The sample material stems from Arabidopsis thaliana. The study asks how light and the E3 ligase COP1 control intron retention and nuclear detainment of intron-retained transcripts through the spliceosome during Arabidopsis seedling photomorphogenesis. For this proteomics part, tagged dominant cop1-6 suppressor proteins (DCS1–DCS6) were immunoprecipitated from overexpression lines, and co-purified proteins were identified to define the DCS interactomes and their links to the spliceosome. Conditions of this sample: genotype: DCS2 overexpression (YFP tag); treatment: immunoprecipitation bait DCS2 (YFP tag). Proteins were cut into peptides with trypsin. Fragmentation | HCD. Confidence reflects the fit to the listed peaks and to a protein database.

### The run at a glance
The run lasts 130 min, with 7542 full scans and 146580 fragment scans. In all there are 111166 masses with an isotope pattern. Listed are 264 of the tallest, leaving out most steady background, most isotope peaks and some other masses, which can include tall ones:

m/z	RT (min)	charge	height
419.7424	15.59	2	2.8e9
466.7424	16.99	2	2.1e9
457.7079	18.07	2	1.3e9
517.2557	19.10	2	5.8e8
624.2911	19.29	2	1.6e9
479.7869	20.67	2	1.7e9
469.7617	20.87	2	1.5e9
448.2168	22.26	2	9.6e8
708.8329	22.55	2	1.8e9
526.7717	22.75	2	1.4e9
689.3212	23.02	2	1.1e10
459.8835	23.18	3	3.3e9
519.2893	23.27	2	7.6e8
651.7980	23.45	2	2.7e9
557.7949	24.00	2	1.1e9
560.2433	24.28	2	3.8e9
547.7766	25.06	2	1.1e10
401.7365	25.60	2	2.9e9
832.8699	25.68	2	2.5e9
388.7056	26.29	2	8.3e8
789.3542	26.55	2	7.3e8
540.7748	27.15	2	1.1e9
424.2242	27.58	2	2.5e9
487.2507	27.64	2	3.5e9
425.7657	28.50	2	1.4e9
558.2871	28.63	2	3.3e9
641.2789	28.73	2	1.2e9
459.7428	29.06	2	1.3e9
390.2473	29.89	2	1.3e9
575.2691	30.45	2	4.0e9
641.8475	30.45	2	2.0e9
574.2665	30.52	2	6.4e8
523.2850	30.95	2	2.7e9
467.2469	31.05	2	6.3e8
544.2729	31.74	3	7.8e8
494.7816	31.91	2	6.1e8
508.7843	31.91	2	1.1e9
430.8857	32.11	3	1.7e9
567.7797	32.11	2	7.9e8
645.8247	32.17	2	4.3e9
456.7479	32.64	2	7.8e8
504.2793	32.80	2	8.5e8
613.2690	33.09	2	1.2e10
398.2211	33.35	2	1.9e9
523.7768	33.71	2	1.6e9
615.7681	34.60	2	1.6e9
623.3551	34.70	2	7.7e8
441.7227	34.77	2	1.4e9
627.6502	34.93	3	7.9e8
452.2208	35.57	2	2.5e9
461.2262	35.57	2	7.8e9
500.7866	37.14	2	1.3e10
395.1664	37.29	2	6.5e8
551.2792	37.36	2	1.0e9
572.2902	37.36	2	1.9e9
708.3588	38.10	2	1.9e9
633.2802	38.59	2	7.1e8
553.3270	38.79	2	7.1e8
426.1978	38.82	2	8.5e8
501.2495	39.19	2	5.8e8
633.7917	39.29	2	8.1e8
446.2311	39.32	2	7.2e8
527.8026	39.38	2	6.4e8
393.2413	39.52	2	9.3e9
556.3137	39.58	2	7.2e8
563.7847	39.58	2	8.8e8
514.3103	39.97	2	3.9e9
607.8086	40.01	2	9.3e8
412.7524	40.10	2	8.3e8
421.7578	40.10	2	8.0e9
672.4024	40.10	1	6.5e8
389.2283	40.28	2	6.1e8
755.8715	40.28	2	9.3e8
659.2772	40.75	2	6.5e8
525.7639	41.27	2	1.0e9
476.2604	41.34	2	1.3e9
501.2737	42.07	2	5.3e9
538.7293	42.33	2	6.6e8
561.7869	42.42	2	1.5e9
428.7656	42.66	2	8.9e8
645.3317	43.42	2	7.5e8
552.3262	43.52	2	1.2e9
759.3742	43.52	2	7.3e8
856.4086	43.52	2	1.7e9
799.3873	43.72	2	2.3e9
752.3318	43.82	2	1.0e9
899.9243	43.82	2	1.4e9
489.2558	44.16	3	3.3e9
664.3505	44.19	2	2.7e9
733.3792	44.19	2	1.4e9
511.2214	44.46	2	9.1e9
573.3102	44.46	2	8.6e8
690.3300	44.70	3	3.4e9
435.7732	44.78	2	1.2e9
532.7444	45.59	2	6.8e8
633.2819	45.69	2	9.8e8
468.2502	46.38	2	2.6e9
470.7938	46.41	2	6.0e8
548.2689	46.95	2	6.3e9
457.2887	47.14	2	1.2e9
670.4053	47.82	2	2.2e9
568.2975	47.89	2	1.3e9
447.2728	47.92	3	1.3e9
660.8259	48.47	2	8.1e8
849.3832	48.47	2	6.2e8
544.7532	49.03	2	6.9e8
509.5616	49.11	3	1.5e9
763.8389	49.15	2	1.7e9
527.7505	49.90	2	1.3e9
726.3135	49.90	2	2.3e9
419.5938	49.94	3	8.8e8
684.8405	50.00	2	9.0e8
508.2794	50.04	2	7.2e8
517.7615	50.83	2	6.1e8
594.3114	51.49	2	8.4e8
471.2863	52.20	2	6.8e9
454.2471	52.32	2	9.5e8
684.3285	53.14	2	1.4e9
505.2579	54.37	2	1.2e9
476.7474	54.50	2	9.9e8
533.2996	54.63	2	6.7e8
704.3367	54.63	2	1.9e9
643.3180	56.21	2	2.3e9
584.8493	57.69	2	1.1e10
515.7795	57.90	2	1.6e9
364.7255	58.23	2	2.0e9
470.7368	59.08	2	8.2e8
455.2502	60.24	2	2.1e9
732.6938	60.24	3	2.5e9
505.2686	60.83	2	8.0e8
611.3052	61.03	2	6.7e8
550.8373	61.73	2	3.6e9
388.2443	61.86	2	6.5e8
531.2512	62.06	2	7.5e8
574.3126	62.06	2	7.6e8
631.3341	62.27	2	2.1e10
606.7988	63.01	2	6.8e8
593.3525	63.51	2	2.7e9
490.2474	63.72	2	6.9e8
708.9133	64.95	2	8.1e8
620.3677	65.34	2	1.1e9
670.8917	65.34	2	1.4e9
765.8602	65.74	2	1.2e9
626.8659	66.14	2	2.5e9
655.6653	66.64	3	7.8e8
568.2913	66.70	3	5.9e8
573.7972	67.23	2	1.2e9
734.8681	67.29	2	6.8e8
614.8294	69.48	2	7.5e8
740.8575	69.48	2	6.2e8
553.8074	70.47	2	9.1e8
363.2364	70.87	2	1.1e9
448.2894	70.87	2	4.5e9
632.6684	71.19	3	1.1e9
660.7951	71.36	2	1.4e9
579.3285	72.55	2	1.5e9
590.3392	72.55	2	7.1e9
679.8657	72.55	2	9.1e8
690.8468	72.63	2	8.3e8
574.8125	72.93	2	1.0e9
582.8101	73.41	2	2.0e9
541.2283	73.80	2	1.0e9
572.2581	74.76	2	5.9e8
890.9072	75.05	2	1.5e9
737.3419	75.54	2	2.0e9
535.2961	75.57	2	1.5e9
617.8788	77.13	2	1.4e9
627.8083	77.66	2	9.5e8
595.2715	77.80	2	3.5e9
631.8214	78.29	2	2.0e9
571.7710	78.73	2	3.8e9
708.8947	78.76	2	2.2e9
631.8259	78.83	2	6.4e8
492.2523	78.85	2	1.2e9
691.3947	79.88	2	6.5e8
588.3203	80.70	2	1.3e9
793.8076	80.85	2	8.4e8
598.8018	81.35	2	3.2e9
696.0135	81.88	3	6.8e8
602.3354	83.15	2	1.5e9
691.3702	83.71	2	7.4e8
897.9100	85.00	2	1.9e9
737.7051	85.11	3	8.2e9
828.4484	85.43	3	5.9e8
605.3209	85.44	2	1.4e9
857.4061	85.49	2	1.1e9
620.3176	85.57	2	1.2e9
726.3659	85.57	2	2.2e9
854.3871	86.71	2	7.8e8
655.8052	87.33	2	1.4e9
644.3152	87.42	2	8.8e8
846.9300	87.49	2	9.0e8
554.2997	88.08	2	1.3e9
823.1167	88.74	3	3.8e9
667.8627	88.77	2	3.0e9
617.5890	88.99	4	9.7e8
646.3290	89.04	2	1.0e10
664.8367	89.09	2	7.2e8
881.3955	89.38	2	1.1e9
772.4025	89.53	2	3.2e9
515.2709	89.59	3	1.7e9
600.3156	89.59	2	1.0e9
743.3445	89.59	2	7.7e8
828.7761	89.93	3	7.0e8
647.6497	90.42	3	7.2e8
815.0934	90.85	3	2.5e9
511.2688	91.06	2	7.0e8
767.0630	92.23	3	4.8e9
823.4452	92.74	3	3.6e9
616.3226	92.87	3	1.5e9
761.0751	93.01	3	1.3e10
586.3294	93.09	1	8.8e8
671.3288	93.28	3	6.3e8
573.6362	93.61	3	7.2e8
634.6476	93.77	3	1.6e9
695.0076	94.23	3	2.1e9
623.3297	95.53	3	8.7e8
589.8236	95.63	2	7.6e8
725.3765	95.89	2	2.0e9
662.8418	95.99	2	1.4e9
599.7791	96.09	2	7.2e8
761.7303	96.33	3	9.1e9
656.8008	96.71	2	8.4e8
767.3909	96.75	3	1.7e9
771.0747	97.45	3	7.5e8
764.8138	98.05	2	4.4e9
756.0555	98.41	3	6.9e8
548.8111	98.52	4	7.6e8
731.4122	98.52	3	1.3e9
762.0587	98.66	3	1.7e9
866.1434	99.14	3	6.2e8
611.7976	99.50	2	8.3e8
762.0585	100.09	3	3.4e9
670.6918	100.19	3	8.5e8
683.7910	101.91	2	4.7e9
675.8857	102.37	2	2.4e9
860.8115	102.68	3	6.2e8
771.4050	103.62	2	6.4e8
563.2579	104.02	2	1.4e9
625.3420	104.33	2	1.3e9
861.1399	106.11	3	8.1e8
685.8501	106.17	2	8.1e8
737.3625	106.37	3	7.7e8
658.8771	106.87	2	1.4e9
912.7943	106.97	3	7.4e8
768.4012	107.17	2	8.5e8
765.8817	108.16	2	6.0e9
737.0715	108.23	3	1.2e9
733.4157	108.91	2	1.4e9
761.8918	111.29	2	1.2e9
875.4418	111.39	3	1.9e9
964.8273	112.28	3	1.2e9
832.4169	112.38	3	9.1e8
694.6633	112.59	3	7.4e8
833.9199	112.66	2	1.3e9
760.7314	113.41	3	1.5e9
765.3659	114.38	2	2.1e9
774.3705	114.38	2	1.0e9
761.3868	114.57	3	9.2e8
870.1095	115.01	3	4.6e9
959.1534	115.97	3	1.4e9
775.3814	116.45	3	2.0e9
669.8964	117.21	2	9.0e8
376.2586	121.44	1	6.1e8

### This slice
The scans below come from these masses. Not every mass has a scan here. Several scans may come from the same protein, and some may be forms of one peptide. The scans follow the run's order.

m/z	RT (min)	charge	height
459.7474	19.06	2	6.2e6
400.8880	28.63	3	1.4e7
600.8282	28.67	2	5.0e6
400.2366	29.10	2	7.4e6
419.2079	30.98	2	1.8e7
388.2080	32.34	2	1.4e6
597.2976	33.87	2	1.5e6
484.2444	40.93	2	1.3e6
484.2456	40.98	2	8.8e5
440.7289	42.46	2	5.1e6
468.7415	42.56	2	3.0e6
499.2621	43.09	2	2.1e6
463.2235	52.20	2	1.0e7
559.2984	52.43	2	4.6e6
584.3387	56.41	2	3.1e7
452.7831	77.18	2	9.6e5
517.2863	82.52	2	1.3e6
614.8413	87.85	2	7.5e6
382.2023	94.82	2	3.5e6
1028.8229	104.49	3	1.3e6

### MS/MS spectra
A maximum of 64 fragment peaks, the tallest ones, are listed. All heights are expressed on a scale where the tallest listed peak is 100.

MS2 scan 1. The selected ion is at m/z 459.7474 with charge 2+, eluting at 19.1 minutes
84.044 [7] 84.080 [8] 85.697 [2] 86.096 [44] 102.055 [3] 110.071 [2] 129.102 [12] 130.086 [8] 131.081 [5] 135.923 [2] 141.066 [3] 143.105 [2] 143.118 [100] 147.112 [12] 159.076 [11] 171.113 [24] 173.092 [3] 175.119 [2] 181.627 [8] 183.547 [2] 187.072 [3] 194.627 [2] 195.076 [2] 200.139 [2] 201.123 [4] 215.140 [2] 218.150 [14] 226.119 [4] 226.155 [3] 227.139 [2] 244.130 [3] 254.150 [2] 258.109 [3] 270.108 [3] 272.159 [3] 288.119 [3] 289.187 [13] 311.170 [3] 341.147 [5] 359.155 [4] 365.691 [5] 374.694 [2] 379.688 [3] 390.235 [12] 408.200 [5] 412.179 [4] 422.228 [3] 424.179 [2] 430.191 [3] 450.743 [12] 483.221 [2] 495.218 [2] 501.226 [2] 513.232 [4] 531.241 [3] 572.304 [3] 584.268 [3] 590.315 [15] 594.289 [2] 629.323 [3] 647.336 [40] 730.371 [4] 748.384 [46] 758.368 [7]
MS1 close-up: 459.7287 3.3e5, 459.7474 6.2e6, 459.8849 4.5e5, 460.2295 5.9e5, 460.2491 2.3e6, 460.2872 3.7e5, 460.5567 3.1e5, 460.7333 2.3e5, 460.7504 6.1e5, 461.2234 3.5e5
Interpreted peaks: 84.04 = immonium E-H2O | 84.08 = immonium K-NH3 | 86.10 = immonium L/I | 102.06 = immonium E | 129.10 = y1-H2O | 130.09 = y1-NH3 | 131.08 = internal TG-CO | 141.07 = internal TG-H2O | 143.12 = a2 | 147.11 = y1 | 159.08 = internal TG | 171.11 = b2 | 173.09 = internal AT | 187.07 = internal GE | 200.14 = y2-H2O | 201.12 = y2-NH3 | 215.14 = internal LT | 218.15 = y2 | 226.12 = internal ATA-H2O | 244.13 = internal ATA | 254.15 = b3-H2O | 258.11 = internal GEA | 270.11 = internal TGE-H2O | 272.16 = b3 | 288.12 = internal TGE | 289.19 = y3 | 311.17 = b4-H2O | 359.16 = internal TGEA | 365.69 = y8-H2O++ | 374.69 = y8++ | 390.24 = y4 | 422.23 = y9-H2O++ | 450.74 = parent-H2O++ | 572.30 = y6-H2O | 590.32 = y6 | 629.32 = y7-H2O | 647.34 = y7 | 730.37 = y8-H2O | 748.38 = y8
Interpretation: GLTGEATAAK (firm, 99%)
From: Polyadenylate-binding protein RBP45C (RBP45C, Q93W34)

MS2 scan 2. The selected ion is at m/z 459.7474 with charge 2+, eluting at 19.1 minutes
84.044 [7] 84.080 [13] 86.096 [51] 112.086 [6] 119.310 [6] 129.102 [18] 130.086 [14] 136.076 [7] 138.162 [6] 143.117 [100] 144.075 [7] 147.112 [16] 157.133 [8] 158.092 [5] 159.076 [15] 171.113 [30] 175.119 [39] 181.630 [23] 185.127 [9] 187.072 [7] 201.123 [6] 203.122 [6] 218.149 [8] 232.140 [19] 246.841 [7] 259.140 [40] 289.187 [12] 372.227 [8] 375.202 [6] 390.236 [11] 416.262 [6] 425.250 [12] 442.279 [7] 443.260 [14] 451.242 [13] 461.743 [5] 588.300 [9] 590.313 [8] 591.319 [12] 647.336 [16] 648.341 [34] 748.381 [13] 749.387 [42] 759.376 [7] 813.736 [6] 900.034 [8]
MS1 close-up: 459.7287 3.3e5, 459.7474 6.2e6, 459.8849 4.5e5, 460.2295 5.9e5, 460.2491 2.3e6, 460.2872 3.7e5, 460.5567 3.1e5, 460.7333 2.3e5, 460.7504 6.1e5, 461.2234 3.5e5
The same precursor as scan 1 and at about the same time. Recurring here: scan 1's b2, y1, y2, y3, y4, y6, y7 and y8.
Interpreted peaks: 84.04 = immonium E-H2O | 84.08 = immonium K-NH3 | 86.10 = immonium L/I | 129.10 = y1-H2O | 130.09 = y1-NH3 | 143.12 = a2 | 147.11 = y1 | 159.08 = internal TG | 171.11 = b2 | 187.07 = internal GE | 201.12 = y2-NH3 | 218.15 = y2 | 289.19 = y3 | 372.23 = y4-H2O | 390.24 = y4 | 443.26 = y5-H2O | 590.31 = y6 | 647.34 = y7 | 748.38 = y8
Interpretation: GLTGEATAAK (firm, 99%)
From: Polyadenylate-binding protein RBP45C (RBP45C, Q93W34)

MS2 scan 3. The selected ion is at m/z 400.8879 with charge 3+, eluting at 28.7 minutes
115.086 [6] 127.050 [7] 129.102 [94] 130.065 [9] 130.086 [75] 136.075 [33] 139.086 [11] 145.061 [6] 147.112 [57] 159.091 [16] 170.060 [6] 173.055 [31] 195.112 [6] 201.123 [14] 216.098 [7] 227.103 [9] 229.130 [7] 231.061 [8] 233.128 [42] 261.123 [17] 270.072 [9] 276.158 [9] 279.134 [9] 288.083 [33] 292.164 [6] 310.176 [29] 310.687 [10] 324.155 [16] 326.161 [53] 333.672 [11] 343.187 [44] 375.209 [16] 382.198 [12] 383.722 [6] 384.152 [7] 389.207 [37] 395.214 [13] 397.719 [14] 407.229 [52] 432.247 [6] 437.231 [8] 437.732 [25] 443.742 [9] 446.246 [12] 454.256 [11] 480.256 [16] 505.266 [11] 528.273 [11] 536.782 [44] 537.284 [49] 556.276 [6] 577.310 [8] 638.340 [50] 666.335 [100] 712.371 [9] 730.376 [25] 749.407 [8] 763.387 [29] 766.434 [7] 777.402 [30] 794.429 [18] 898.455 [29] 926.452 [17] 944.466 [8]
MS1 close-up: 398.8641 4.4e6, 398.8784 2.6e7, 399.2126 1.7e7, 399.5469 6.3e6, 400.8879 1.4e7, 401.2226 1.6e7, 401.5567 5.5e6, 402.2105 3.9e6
Interpreted peaks: 129.10 = y1-H2O | 130.09 = y1-NH3 | 136.08 = immonium Y | 147.11 = y1 | 159.09 = immonium W | 276.16 = b4-NH3++ | 292.16 = y2-H2O | 310.18 = y2 | 324.16 = internal PPE | 389.21 = b6-NH3++ | 395.21 = parent-NH3+++ | 397.72 = b6++ | 407.23 = y3 | 437.73 = b7-NH3++ | 443.74 = y7++ | 446.25 = b7++ | 454.26 = b3-NH3 | 480.26 = internal RPPE | 528.27 = y8-NH3++ | 536.78 = y8++ | 537.28 = y8++ iso1 | 712.37 = y6-H2O | 730.38 = y6 | 766.43 = a6 | 777.40 = b6-NH3 | 794.43 = b6
Interpretation: KWRPPEPYK (firm, 99%)
From: Large ribosomal subunit protein uL6c (RPL6, O23049)

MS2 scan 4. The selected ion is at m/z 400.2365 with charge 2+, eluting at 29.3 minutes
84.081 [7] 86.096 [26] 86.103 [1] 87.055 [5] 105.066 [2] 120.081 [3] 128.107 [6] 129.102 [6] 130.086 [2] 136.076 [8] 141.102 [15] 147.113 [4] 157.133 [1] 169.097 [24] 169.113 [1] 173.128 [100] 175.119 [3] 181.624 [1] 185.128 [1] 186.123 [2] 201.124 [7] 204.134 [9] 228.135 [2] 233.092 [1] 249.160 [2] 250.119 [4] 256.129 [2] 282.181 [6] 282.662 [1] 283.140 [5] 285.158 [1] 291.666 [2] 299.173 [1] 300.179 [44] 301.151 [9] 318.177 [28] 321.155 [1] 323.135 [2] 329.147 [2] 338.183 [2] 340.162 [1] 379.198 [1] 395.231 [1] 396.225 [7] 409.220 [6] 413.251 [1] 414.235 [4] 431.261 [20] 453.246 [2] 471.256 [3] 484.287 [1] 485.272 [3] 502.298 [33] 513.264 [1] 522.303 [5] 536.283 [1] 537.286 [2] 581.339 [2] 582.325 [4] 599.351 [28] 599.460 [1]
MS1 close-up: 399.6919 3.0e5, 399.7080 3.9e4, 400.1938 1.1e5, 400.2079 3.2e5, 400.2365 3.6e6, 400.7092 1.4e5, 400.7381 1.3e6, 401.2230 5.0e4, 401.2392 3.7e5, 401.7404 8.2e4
Interpreted peaks: 84.08 = immonium K-NH3 | 86.10 = immonium L/I | 87.06 = immonium N | 129.10 = y1-H2O | 130.09 = y1-NH3 | 141.10 = internal PA-CO | 147.11 = y1 | 157.13 = internal AI-CO | 169.10 = internal PA | 173.13 = a2 | 185.13 = internal AI | 186.12 = y2-H2O | 201.12 = b2 | 204.13 = y2 | 228.14 = internal IN | 282.18 = internal IPA | 285.16 = internal ING | 291.67 = y6-NH3++ | 299.17 = internal AIN | 300.18 = y6++ | 301.15 = y3-NH3 | 318.18 = y3 | 396.23 = internal PAIN | 413.25 = y4-H2O | 414.24 = y4-NH3 | 431.26 = y4 | 453.25 = internal PAING | 485.27 = y5-NH3 | 502.30 = y5 | 582.33 = y6-NH3 | 599.35 = y6
Interpretation: SIPAINGK (firm, 99%)
From: Photosystem I subunit O (PSAO, Q949Q5)

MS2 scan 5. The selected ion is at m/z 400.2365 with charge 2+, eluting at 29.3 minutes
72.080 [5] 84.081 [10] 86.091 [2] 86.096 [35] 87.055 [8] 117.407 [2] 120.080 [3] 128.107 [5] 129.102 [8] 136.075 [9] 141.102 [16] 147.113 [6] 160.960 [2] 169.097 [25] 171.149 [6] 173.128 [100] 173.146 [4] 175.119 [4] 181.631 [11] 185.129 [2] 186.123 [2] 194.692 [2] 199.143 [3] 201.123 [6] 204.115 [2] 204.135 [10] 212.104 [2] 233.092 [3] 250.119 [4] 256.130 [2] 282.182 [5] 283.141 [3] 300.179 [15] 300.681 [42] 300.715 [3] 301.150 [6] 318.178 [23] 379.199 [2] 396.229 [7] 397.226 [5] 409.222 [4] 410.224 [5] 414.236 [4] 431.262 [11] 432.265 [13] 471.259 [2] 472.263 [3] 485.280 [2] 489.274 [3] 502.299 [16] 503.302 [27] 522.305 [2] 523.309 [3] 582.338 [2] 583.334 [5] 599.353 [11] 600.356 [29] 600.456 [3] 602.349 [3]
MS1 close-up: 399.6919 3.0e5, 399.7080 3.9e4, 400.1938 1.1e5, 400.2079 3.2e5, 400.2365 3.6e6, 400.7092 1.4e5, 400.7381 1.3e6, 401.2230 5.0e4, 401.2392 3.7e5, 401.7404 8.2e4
The same precursor as scan 4 and at about the same time. Shared peaks include scan 4's b2, y1, y2, y3, y4, y5, y6 and y6++.
Interpreted peaks: 84.08 = immonium K-NH3 | 86.10 = immonium L/I | 87.06 = immonium N | 129.10 = y1-H2O | 141.10 = internal PA-CO | 147.11 = y1 | 169.10 = internal PA | 173.13 = a2 | 185.13 = internal AI | 186.12 = y2-H2O | 201.12 = b2 | 204.14 = y2 | 282.18 = internal IPA | 300.18 = y6++ | 301.15 = y3-NH3 | 318.18 = y3 | 414.24 = y4-NH3 | 431.26 = y4 | 502.30 = y5 | 599.35 = y6
Interpretation: SIPAINGK (firm, 99%)
From: Photosystem I subunit O (PSAO, Q949Q5)

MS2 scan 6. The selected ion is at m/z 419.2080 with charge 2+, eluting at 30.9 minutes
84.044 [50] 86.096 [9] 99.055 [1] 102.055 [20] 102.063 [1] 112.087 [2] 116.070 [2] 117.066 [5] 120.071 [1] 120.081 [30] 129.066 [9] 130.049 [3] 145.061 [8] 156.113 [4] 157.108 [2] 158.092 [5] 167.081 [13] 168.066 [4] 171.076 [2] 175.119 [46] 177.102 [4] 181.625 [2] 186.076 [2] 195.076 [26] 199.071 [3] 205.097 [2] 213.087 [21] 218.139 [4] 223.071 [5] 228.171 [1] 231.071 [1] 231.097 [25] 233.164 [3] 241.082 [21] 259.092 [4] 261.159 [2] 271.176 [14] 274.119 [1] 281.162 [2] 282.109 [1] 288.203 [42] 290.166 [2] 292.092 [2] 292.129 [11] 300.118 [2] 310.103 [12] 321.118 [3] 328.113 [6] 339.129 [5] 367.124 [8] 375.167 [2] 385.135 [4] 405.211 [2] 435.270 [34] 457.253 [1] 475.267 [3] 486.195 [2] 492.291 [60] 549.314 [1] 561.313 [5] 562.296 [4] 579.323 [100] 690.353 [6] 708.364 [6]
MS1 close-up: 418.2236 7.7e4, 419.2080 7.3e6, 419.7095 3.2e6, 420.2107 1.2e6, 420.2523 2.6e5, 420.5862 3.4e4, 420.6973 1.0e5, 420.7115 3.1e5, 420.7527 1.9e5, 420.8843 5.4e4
Interpreted peaks: 84.04 = immonium E-H2O | 86.10 = immonium L/I | 102.06 = a1 | 112.09 = immonium R-NH3 | 117.07 = internal SG-CO | 120.08 = immonium F | 145.06 = internal SG | 157.11 = y1-H2O | 158.09 = y1-NH3 | 175.12 = y1 | 177.10 = internal GF-CO | 205.10 = internal GF | 231.10 = a2 | 233.16 = internal FL-CO | 241.08 = b2-H2O | 259.09 = b2 | 261.16 = internal FL | 271.18 = y2-NH3 | 274.12 = internal SGF-H2O | 281.16 = y5-H2O++ | 288.20 = y2 | 290.17 = y5++ | 292.13 = internal SGF | 328.11 = b3-H2O | 385.14 = b4-H2O | 405.21 = internal SGFL | 435.27 = y3 | 475.27 = y4-NH3 | 492.29 = y4 | 561.31 = y5-H2O | 562.30 = y5-NH3 | 579.32 = y5 | 690.35 = y6-H2O | 708.36 = y6
Interpretation: EESGFLR (firm, 99%)
From: Large ribosomal subunit protein uL6c (RPL6, O23049)

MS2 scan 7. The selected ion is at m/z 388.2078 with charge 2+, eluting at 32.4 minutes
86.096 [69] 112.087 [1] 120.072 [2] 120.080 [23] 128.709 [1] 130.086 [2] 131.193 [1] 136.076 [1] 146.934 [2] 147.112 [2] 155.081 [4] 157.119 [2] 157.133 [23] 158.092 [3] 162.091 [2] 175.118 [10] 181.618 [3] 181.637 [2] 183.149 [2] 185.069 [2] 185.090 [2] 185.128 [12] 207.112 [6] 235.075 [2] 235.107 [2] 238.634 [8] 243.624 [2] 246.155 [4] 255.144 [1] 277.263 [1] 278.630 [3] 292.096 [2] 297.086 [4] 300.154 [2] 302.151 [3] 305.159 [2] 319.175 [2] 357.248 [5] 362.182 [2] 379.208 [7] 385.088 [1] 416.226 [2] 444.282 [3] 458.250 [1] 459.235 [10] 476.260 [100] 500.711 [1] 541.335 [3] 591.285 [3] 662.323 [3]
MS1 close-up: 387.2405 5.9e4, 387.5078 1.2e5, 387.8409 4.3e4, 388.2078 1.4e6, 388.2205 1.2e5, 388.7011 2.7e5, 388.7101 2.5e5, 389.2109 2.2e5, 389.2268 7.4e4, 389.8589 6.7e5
Interpreted peaks: 86.10 = immonium L/I | 112.09 = immonium R-NH3 | 120.08 = immonium F | 155.08 = internal PG | 157.13 = a2 | 158.09 = y1-NH3 | 175.12 = y1 | 185.13 = b2 | 238.63 = y4++ | 300.15 = b3 | 302.15 = internal PGF | 305.16 = y2-NH3 | 362.18 = y3-NH3 | 379.21 = y3 | 458.25 = y4-H2O | 459.24 = y4-NH3 | 476.26 = y4 | 591.29 = y5 | 662.32 = y6
Interpretation: LADPGFR (firm, 98%)
From: Protein EXECUTER 1, chloroplastic (EX1, Q93YW0)

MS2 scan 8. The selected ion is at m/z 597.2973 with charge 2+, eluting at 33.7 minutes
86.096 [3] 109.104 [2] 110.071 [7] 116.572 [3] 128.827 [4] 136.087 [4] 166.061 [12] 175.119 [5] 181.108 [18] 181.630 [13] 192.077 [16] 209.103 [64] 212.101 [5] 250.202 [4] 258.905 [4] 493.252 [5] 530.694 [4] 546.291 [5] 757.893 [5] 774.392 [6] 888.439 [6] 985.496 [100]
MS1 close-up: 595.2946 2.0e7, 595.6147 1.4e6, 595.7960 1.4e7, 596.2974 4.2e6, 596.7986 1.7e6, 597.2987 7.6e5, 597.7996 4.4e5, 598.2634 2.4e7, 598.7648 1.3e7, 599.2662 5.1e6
Interpreted peaks: 86.10 = immonium L/I | 110.07 = immonium H | 175.12 = y1 | 181.11 = a2 | 209.10 = b2 | 212.10 = internal PN | 493.25 = y8++ | 546.29 = y4 | 774.39 = y6 | 888.44 = y7 | 985.50 = y8
Interpretation: AHPNLDEIER (firm, 99%)
From: Root phototropism protein 2 (RPT2, Q682S0)

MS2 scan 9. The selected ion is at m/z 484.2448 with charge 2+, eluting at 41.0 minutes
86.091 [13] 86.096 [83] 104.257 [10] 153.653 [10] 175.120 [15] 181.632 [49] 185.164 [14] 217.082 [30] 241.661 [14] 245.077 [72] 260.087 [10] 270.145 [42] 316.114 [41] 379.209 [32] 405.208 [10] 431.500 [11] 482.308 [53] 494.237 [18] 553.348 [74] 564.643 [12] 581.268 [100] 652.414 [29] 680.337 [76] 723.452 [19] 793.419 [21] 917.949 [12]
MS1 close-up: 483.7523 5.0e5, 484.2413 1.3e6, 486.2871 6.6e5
Interpreted peaks: 86.10 = immonium L/I | 175.12 = y1 | 260.09 = internal SDG | 270.15 = b3-H2O | 379.21 = y3 | 494.24 = y4 | 581.27 = y5 | 680.34 = y6 | 793.42 = y7
Interpretation: SSIVSDGFR (firm, 99%)
From: Cold shock domain-containing protein 3 (CSP3, Q94C69)

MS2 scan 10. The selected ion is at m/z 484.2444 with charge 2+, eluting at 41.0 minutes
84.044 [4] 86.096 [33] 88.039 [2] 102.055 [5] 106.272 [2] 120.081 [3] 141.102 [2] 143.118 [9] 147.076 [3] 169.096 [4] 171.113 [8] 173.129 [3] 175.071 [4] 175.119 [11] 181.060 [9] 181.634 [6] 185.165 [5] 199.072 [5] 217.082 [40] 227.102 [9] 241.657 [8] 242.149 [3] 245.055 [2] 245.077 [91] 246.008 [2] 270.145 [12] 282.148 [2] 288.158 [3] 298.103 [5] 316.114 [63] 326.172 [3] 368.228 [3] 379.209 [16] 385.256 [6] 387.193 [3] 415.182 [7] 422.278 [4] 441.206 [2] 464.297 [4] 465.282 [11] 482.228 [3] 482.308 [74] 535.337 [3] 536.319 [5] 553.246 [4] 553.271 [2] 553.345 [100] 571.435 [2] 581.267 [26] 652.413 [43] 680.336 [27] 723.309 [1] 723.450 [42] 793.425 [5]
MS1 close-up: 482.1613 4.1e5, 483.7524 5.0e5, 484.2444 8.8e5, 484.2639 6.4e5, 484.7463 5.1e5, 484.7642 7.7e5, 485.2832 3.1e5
The same precursor as scan 9 and at about the same time. Shared peaks include that scan's y1, y3, y5, y6 and y7.
Interpreted peaks: 86.10 = immonium L/I | 88.04 = immonium D | 120.08 = immonium F | 147.08 = a2 | 175.07 = b2 | 175.12 = y1 | 270.15 = b3-H2O | 288.16 = b3 | 379.21 = y3 | 581.27 = y5 | 680.34 = y6 | 793.43 = y7
Interpretation: SSIVSDGFR (firm, 98%)
From: Cold shock domain-containing protein 3 (CSP3, Q94C69)

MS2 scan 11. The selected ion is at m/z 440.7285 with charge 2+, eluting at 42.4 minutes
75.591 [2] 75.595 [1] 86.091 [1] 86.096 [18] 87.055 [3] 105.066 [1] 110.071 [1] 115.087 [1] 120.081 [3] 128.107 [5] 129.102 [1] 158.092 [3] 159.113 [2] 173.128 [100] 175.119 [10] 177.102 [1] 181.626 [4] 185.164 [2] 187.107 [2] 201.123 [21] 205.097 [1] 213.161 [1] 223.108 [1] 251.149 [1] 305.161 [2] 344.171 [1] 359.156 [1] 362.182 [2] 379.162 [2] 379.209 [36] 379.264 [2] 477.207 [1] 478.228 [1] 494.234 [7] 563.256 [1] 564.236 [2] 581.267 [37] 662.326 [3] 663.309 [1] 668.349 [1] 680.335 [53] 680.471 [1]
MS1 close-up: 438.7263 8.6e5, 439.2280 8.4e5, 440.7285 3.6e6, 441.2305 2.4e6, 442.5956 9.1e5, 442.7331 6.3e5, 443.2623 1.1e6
Compared with scan 10, this peptide measures about 87.03 Da lighter. Shared peaks include that scan's y1, y3, y5 and y6. Moved by the same mass: scan 10's b3 to 201.12 (b2 here).
Interpreted peaks: 86.10 = immonium L/I | 120.08 = immonium F | 158.09 = y1-NH3 | 159.11 = internal VS-CO | 173.13 = a2 | 175.12 = y1 | 177.10 = internal GF-CO | 185.16 = internal IV-CO | 187.11 = internal VS | 201.12 = b2 | 205.10 = internal GF | 213.16 = internal IV | 305.16 = y2-NH3 | 359.16 = internal VSDG | 362.18 = y3-NH3 | 379.21 = y3 | 477.21 = y4-NH3 | 494.23 = y4 | 563.26 = y5-H2O | 564.24 = y5-NH3 | 581.27 = y5 | 662.33 = y6-H2O | 663.31 = y6-NH3 | 680.34 = y6
Interpretation: SIVSDGFR (firm, 99%)
From: Cold shock domain-containing protein 3 (CSP3, Q94C69)

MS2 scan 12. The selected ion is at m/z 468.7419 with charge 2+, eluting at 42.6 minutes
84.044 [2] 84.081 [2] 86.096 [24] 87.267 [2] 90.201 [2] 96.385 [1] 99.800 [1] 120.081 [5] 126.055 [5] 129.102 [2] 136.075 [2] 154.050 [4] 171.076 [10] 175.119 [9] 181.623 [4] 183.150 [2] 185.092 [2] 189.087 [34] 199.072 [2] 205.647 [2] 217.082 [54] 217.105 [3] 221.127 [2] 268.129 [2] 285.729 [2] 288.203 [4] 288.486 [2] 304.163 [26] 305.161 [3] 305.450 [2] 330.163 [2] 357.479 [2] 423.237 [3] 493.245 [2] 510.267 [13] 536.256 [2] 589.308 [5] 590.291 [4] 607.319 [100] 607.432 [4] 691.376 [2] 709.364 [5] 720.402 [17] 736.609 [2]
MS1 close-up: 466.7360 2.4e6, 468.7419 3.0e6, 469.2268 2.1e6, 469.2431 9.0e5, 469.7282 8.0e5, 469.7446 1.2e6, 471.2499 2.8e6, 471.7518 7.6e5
Interpreted peaks: 84.04 = immonium E-H2O | 86.10 = immonium L/I | 120.08 = immonium F | 175.12 = y1 | 185.09 = internal PS | 189.09 = a2 | 199.07 = b2-H2O | 217.08 = b2 | 304.16 = y5++ | 305.16 = y2-NH3 | 330.16 = b3 | 423.24 = y3 | 493.25 = y4-NH3 | 510.27 = y4 | 589.31 = y5-H2O | 590.29 = y5-NH3 | 607.32 = y5 | 720.40 = y6
Interpretation: SELPSTFR (firm, 99%)
From: Glucomannan 4-beta-mannosyltransferase 2 (CSLA2, Q9FNI7)

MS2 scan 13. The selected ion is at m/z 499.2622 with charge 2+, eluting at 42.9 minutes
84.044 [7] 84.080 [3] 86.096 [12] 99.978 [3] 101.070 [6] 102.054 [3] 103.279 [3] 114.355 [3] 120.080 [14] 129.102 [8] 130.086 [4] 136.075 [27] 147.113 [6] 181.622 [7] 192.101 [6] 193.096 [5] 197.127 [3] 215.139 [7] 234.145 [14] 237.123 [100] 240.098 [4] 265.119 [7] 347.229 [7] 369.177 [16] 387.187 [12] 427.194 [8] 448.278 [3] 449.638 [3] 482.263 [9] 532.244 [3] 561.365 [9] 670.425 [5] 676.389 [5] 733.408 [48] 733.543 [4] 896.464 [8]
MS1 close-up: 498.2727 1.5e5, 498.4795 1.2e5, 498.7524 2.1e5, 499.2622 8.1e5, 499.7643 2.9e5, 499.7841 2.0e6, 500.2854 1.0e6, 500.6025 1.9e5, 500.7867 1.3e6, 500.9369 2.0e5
Interpreted peaks: 84.08 = immonium K-NH3 | 86.10 = immonium L/I | 129.10 = y1-H2O | 130.09 = y1-NH3 | 136.08 = immonium Y | 147.11 = y1 | 197.13 = internal LT-H2O | 215.14 = internal LT | 234.15 = y2 | 237.12 = a2 | 265.12 = b2 | 347.23 = y3 | 387.19 = internal GDLT | 448.28 = y4 | 532.24 = b5-H2O | 561.37 = y5 | 676.39 = y6 | 733.41 = y7 | 896.46 = y8
Interpretation: TYGDLTISK (firm, 99%)
From: Root phototropism protein 2 (RPT2, Q682S0)

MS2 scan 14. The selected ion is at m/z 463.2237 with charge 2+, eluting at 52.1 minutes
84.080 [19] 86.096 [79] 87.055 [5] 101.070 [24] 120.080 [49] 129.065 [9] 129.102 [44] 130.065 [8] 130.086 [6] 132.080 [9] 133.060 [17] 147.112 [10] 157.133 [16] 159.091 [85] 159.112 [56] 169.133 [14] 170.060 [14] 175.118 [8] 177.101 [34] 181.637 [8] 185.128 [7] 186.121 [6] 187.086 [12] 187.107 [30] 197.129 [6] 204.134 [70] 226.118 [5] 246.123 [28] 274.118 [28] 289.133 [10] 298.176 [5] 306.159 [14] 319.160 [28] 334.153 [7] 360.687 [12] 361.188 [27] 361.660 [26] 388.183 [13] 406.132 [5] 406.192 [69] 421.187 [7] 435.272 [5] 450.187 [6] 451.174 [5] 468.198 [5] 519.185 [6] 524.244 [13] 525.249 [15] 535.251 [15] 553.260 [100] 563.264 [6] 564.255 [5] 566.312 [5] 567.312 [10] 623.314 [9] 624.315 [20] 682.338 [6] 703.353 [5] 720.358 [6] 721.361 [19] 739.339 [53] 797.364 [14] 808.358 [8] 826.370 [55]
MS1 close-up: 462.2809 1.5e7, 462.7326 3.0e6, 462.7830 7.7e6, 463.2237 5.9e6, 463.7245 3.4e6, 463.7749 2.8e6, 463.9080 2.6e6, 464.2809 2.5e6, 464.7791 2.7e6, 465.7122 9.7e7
Interpreted peaks: 84.08 = immonium K-NH3 | 120.08 = immonium F | 129.10 = y1-H2O | 130.09 = y1-NH3 | 147.11 = y1 | 159.09 = immonium W | 159.11 = a2 | 186.12 = y2-H2O | 187.11 = b2 | 204.13 = y2 | 246.12 = internal SW-CO | 274.12 = internal SW | 306.16 = internal WF-CO | 319.16 = y3 | 334.15 = internal WF | 361.66 = y6-NH3++ | 388.18 = y4-H2O | 406.19 = y4 | 421.19 = internal SWF | 535.25 = y5-H2O | 553.26 = y5 | 739.34 = y6 | 808.36 = y7-H2O | 826.37 = y7
Interpretation: VSWFSDGK (firm, 99%)
From: Cold shock domain-containing protein 3 (CSP3, Q94C69)

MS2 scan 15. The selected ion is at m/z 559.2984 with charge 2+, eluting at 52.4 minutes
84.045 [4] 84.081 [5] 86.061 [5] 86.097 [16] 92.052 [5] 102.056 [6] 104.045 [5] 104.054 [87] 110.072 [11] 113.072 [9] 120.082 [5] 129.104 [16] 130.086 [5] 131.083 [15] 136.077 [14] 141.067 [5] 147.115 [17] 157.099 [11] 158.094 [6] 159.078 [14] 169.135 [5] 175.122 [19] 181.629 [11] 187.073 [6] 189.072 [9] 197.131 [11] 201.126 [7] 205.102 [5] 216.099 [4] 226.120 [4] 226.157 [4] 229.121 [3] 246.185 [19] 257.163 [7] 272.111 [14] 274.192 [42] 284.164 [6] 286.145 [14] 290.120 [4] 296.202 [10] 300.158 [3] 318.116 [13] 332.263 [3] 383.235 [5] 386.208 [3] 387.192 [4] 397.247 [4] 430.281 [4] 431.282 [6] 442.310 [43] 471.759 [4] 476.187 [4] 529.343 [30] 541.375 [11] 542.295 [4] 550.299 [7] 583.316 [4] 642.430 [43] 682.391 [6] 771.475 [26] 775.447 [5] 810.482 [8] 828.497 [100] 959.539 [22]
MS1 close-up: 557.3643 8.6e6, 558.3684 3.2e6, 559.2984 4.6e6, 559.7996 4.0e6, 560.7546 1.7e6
Interpreted peaks: 84.05 = immonium E-H2O | 84.08 = immonium K-NH3 | 86.10 = immonium L/I | 102.06 = immonium E | 104.05 = immonium M | 129.10 = y1-H2O | 130.09 = y1-NH3 | 131.08 = a2 | 141.07 = b2-H2O | 147.12 = y1 | 159.08 = b2 | 169.14 = internal PV-CO | 187.07 = internal GE | 189.07 = internal MG | 197.13 = internal PV | 201.13 = internal LS | 246.19 = y2 | 272.11 = b3-H2O | 284.16 = internal SPV | 290.12 = b3 | 296.20 = internal PVV | 318.12 = internal MGE | 383.24 = internal SPVV | 387.19 = internal GELS | 442.31 = y4 | 471.76 = y9-NH3++ | 476.19 = b5 | 529.34 = y5 | 550.30 = parent-H2O++ | 642.43 = y6 | 771.48 = y7 | 810.48 = y8-H2O | 828.50 = y8 | 959.54 = y9
Interpretation: GTMGELSPVVK (firm, 99%)
From: Branched-chain-amino-acid aminotransferase-like protein 1 (At3g05190, Q8W0Z7) (or a close relative)

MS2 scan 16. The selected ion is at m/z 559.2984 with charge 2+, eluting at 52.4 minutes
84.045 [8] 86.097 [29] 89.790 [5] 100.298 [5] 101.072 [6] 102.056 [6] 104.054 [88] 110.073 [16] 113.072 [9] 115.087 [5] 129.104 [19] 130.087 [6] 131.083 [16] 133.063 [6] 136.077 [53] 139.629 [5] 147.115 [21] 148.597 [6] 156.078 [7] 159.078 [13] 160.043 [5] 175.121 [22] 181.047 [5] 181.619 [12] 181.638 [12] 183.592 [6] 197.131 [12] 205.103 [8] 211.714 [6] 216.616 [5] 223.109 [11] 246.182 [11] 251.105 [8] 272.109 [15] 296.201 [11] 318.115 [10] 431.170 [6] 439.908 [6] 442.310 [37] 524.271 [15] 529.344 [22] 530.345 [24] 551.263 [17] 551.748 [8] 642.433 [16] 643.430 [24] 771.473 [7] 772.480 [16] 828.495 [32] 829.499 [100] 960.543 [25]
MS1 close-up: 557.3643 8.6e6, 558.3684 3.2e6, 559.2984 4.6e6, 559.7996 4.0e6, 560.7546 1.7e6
The same precursor as scan 15 and at about the same time. The peaks in common include scan 15's b2, y1, y2, y4, y5, y6, y7 and y8.
Interpreted peaks: 84.05 = immonium E-H2O | 86.10 = immonium L/I | 102.06 = immonium E | 104.05 = immonium M | 129.10 = y1-H2O | 130.09 = y1-NH3 | 131.08 = a2 | 147.12 = y1 | 159.08 = b2 | 246.18 = y2 | 272.11 = b3-H2O | 296.20 = internal PVV | 318.12 = internal MGE | 442.31 = y4 | 529.34 = y5 | 642.43 = y6 | 771.47 = y7 | 828.50 = y8
Interpretation: GTMGELSPVVK (firm, 99%)
From: Branched-chain-amino-acid aminotransferase-like protein 1 (At3g05190, Q8W0Z7) (or a close relative)

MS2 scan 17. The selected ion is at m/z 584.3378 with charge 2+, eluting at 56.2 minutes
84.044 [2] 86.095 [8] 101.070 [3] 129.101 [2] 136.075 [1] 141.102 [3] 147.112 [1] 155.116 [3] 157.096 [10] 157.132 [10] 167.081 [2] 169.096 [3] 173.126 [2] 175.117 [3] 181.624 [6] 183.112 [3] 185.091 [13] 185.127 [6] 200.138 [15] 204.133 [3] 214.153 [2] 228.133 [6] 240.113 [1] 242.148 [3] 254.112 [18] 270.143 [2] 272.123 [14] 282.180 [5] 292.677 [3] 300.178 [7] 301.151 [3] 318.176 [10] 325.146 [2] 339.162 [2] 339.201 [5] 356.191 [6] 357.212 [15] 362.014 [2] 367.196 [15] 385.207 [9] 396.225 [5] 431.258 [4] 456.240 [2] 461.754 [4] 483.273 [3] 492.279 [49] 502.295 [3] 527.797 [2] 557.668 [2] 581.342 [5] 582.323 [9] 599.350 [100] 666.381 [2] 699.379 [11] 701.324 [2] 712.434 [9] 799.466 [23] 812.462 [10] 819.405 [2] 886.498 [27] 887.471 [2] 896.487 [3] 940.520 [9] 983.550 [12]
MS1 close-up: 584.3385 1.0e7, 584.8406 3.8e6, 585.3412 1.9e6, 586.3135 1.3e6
Against scan 4, this peptide measures about 368.20 Da heavier. Recurring here: that scan's y1, y2, y3, y4, y5, y6 and y6++.
Interpreted peaks: 86.10 = immonium L/I | 129.10 = y1-H2O | 141.10 = internal AP-CO | 147.11 = y1 | 157.10 = internal PS-CO | 157.13 = a2 | 167.08 = internal PS-H2O | 169.10 = internal AP | 185.09 = internal PS | 185.13 = b2 | 200.14 = internal IN-CO | 204.13 = y2 | 228.13 = internal IN | 254.11 = internal PSS-H2O | 272.12 = internal PSS | 282.18 = b3 | 300.18 = y6++ | 301.15 = y3-NH3 | 318.18 = y3 | 356.19 = internal AING | 385.21 = internal PSSI | 396.23 = internal PAIN | 431.26 = y4 | 456.24 = b5 | 483.27 = y10-H2O++ | 492.28 = y10++ | 502.30 = y5 | 527.80 = y11++ | 582.32 = y6-NH3 | 599.35 = y6 | 666.38 = b7 | 712.43 = y7 | 799.47 = y8 | 886.50 = y9 | 983.55 = y10
Interpretation: LAPSSIPAINGK (firm, 99%)
From: Photosystem I subunit O (PSAO, Q949Q5)

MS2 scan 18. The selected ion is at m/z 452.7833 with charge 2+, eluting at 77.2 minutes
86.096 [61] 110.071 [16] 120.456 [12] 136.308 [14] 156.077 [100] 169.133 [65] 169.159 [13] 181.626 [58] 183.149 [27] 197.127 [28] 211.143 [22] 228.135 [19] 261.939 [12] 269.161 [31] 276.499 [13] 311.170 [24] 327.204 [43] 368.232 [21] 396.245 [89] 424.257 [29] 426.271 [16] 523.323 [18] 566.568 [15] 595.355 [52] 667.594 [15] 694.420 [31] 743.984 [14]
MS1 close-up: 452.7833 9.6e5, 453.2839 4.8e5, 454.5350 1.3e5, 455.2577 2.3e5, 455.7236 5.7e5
Interpreted peaks: 86.10 = immonium L/I | 110.07 = immonium H | 156.08 = y1 | 169.13 = internal PV-CO | 183.15 = a2 | 197.13 = internal PV | 211.14 = b2 | 228.14 = internal NI | 269.16 = y2 | 311.17 = internal PVN | 327.20 = internal VNI | 368.23 = y3 | 396.25 = y7++ | 424.26 = b4 | 426.27 = internal VNIV | 523.32 = internal PVNIV | 595.36 = y5 | 694.42 = y6
Interpretation: LPVNIVLH (firm, 99%)
From: Root phototropism protein 2 (RPT2, Q682S0)

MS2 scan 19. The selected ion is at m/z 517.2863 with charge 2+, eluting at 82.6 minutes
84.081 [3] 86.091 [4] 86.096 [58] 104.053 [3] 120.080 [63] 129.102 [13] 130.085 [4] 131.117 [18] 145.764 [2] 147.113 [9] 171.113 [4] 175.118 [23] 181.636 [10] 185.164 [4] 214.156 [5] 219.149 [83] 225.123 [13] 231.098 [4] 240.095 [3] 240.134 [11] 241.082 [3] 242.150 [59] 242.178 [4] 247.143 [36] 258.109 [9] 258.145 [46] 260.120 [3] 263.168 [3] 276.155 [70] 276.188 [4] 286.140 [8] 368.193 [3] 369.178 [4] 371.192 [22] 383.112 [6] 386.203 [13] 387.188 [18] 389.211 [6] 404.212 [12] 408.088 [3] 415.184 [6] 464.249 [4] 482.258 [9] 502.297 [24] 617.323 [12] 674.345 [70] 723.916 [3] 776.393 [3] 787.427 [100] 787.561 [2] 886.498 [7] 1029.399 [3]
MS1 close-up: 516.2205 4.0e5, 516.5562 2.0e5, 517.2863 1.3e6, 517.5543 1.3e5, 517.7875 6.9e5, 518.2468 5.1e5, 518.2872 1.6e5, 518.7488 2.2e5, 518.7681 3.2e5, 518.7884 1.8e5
Interpreted peaks: 86.10 = immonium L/I | 120.08 = immonium F | 171.11 = internal IG | 175.12 = y1 | 219.15 = a2 | 247.14 = b2 | 286.14 = internal IGD | 389.21 = y3 | 502.30 = y4 | 617.32 = y5 | 674.35 = y6 | 787.43 = y7 | 886.50 = y8
Interpretation: FVIGDIVDR (firm, 99%)
From: Protein EXECUTER 1, chloroplastic (EX1, Q93YW0)

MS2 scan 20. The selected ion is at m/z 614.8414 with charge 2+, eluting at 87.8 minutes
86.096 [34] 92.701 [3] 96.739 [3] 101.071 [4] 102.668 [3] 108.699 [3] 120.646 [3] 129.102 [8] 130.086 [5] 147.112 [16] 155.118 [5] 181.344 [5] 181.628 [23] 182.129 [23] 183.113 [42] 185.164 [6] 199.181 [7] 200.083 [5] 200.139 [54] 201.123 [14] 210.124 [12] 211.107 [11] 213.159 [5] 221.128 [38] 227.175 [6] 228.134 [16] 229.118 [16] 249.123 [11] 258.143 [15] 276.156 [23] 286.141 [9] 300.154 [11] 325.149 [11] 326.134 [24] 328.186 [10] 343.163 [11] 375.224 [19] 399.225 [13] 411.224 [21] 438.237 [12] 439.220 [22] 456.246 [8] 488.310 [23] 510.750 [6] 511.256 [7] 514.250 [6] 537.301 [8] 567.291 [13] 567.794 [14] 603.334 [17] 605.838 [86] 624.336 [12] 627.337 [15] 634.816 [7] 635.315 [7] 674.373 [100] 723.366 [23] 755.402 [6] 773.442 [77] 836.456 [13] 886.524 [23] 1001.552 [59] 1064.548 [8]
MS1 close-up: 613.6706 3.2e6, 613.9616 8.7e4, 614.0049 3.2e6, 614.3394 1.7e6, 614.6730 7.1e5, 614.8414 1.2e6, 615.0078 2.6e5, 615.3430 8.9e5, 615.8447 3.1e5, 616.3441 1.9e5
Interpreted peaks: 86.10 = immonium L/I | 101.07 = a1 | 129.10 = y1-H2O | 130.09 = y1-NH3 | 147.11 = y1 | 185.16 = internal LV-CO | 200.14 = a2 | 201.12 = internal DL-CO | 210.12 = b2-H2O | 211.11 = b2-NH3 | 213.16 = internal LV | 228.13 = b2 | 229.12 = internal DL | 258.14 = y2-H2O | 276.16 = y2 | 286.14 = internal VAD | 300.15 = internal ADL | 325.15 = b3-H2O | 326.13 = b3-NH3 | 328.19 = internal VDL | 343.16 = b3 | 375.22 = y3 | 399.23 = internal DLVA | 438.24 = b4-H2O | 439.22 = b4-NH3 | 456.25 = b4 | 488.31 = y4 | 537.30 = b5-H2O | 603.33 = y5 | 605.84 = parent-H2O++ | 674.37 = y6 | 723.37 = b7-H2O | 773.44 = y7 | 836.46 = b8-H2O | 886.52 = y8 | 1001.55 = y9
Interpretation: QVDLVADLVEK (firm, 99%)
From: Transmembrane protein 18 (TMEM18, F4HUY1)

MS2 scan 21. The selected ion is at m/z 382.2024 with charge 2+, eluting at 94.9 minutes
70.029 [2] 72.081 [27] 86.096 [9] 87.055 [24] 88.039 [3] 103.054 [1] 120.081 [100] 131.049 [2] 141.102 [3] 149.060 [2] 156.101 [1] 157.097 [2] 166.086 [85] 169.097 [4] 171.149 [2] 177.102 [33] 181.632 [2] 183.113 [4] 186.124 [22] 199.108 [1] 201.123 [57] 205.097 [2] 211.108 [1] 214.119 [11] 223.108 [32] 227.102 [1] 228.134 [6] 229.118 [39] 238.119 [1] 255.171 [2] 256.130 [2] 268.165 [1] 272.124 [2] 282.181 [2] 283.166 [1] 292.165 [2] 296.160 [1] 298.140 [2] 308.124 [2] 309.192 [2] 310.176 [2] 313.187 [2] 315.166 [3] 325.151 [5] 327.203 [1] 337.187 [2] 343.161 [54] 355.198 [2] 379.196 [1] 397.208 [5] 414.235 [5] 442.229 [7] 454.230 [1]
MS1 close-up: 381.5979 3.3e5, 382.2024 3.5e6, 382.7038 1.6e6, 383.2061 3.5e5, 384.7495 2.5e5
Interpreted peaks: 72.08 = immonium V | 86.10 = immonium L/I | 87.06 = immonium N | 88.04 = a1 | 120.08 = immonium F | 157.10 = internal VG | 166.09 = y1 | 186.12 = internal NV-CO | 201.12 = a2 | 205.10 = y2-H2O | 211.11 = b2-H2O | 214.12 = internal NV | 223.11 = y2 | 228.13 = internal LN | 229.12 = b2 | 313.19 = internal NVV | 315.17 = a3 | 325.15 = b3-H2O | 327.20 = internal LNV | 343.16 = b3 | 414.24 = a4 | 442.23 = b4
Interpretation: DLNVVGF (good, 95%)
From: Photosystem I subunit O (PSAO, Q949Q5)

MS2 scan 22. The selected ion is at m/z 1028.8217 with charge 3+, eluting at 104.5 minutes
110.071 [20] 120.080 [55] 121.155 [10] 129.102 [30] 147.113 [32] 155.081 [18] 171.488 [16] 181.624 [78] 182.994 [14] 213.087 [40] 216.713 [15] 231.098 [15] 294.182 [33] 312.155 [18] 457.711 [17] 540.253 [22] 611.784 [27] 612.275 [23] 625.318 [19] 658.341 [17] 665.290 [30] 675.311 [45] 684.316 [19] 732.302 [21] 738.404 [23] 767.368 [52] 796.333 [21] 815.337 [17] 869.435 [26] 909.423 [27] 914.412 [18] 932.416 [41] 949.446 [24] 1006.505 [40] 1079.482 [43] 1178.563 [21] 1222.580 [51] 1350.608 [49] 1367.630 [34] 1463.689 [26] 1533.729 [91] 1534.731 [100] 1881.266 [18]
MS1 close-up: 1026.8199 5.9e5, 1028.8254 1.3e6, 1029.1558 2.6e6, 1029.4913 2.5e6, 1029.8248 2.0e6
Interpreted peaks: 110.07 = immonium H | 120.08 = immonium F | 129.10 = y1-H2O | 147.11 = y1 | 155.08 = internal GP | 213.09 = internal PD | 231.10 = internal TE | 294.18 = y2 | 312.16 = internal PDV | 625.32 = y5 | 665.29 = internal PDVTDH | 675.31 = b13-H2O++ | 684.32 = b13++ | 732.30 = b7-NH3 | 738.40 = y6 | 767.37 = y13++ | 932.42 = b9-NH3 | 949.45 = b9 | 1006.51 = y8 | 1079.48 = b10-NH3 | 1222.58 = y10 | 1350.61 = b13-NH3 | 1367.63 = b13 | 1463.69 = b14-NH3 | 1533.73 = y13 | 1534.73 = b15-NH3
Interpretation: QAEGPEHTVFVGDLAPDVTDHMLTETFK (good, 90%)
From: Polyadenylate-binding protein RBP45C (RBP45C, Q93W34)

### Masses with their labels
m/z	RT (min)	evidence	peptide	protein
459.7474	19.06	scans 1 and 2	GLTGEATAAK	RBP45C
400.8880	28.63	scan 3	KWRPPEPYK	RPL6
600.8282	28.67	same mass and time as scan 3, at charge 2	KWRPPEPYK	RPL6
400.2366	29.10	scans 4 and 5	SIPAINGK	PSAO
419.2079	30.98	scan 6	EESGFLR	RPL6
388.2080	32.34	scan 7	LADPGFR	EX1
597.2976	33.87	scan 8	AHPNLDEIER	RPT2
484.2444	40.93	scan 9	SSIVSDGFR	CSP3
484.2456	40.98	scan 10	SSIVSDGFR	CSP3
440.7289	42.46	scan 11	SIVSDGFR	CSP3
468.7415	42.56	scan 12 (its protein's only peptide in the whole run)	SELPSTFR	CSLA2 (rests on one peptide)
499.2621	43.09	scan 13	TYGDLTISK	RPT2
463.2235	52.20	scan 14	VSWFSDGK	CSP3
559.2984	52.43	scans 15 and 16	GTMGELSPVVK	At3g05190 (or a close relative)
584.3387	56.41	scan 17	LAPSSIPAINGK	PSAO
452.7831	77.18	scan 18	LPVNIVLH	RPT2
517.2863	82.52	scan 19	FVIGDIVDR	EX1
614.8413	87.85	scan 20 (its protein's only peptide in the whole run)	QVDLVADLVEK	TMEM18 (rests on one peptide)
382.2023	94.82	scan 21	DLNVVGF	PSAO
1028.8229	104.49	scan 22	QAEGPEHTVFVGDLAPDVTDHMLTETFK	RBP45C

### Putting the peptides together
- Scans 1, 2 and 22: 2 peptides of Polyadenylate-binding protein RBP45C (RBP45C, Q93W34). These scans cover residues 101-110 and 167-194 of its 415 residues.
- Scans 3 and 6: 2 peptides of Large ribosomal subunit protein uL6c (RPL6, O23049). These scans cover residues 88-94 and 193-201 of its 223 residues.
- Scans 4, 5, 17 and 21: 3 peptides of Photosystem I subunit O (PSAO, Q949Q5). These scans cover residues 60-66 and 72-83 of its 140 residues.
- Scans 7 and 19: 2 peptides of Protein EXECUTER 1, chloroplastic (EX1, Q93YW0). These scans cover residues 413-421 and 633-639 of its 684 residues.
- Scans 8, 13 and 18: 3 peptides of Root phototropism protein 2 (RPT2, Q682S0). These scans cover residues 382-390, 419-428 and 454-461 of its 593 residues.
- Scans 9, 10, 11 and 14: 3 peptides of Cold shock domain-containing protein 3 (CSP3, Q94C69). These scans cover residues 15-22 and 41-49 of its 301 residues.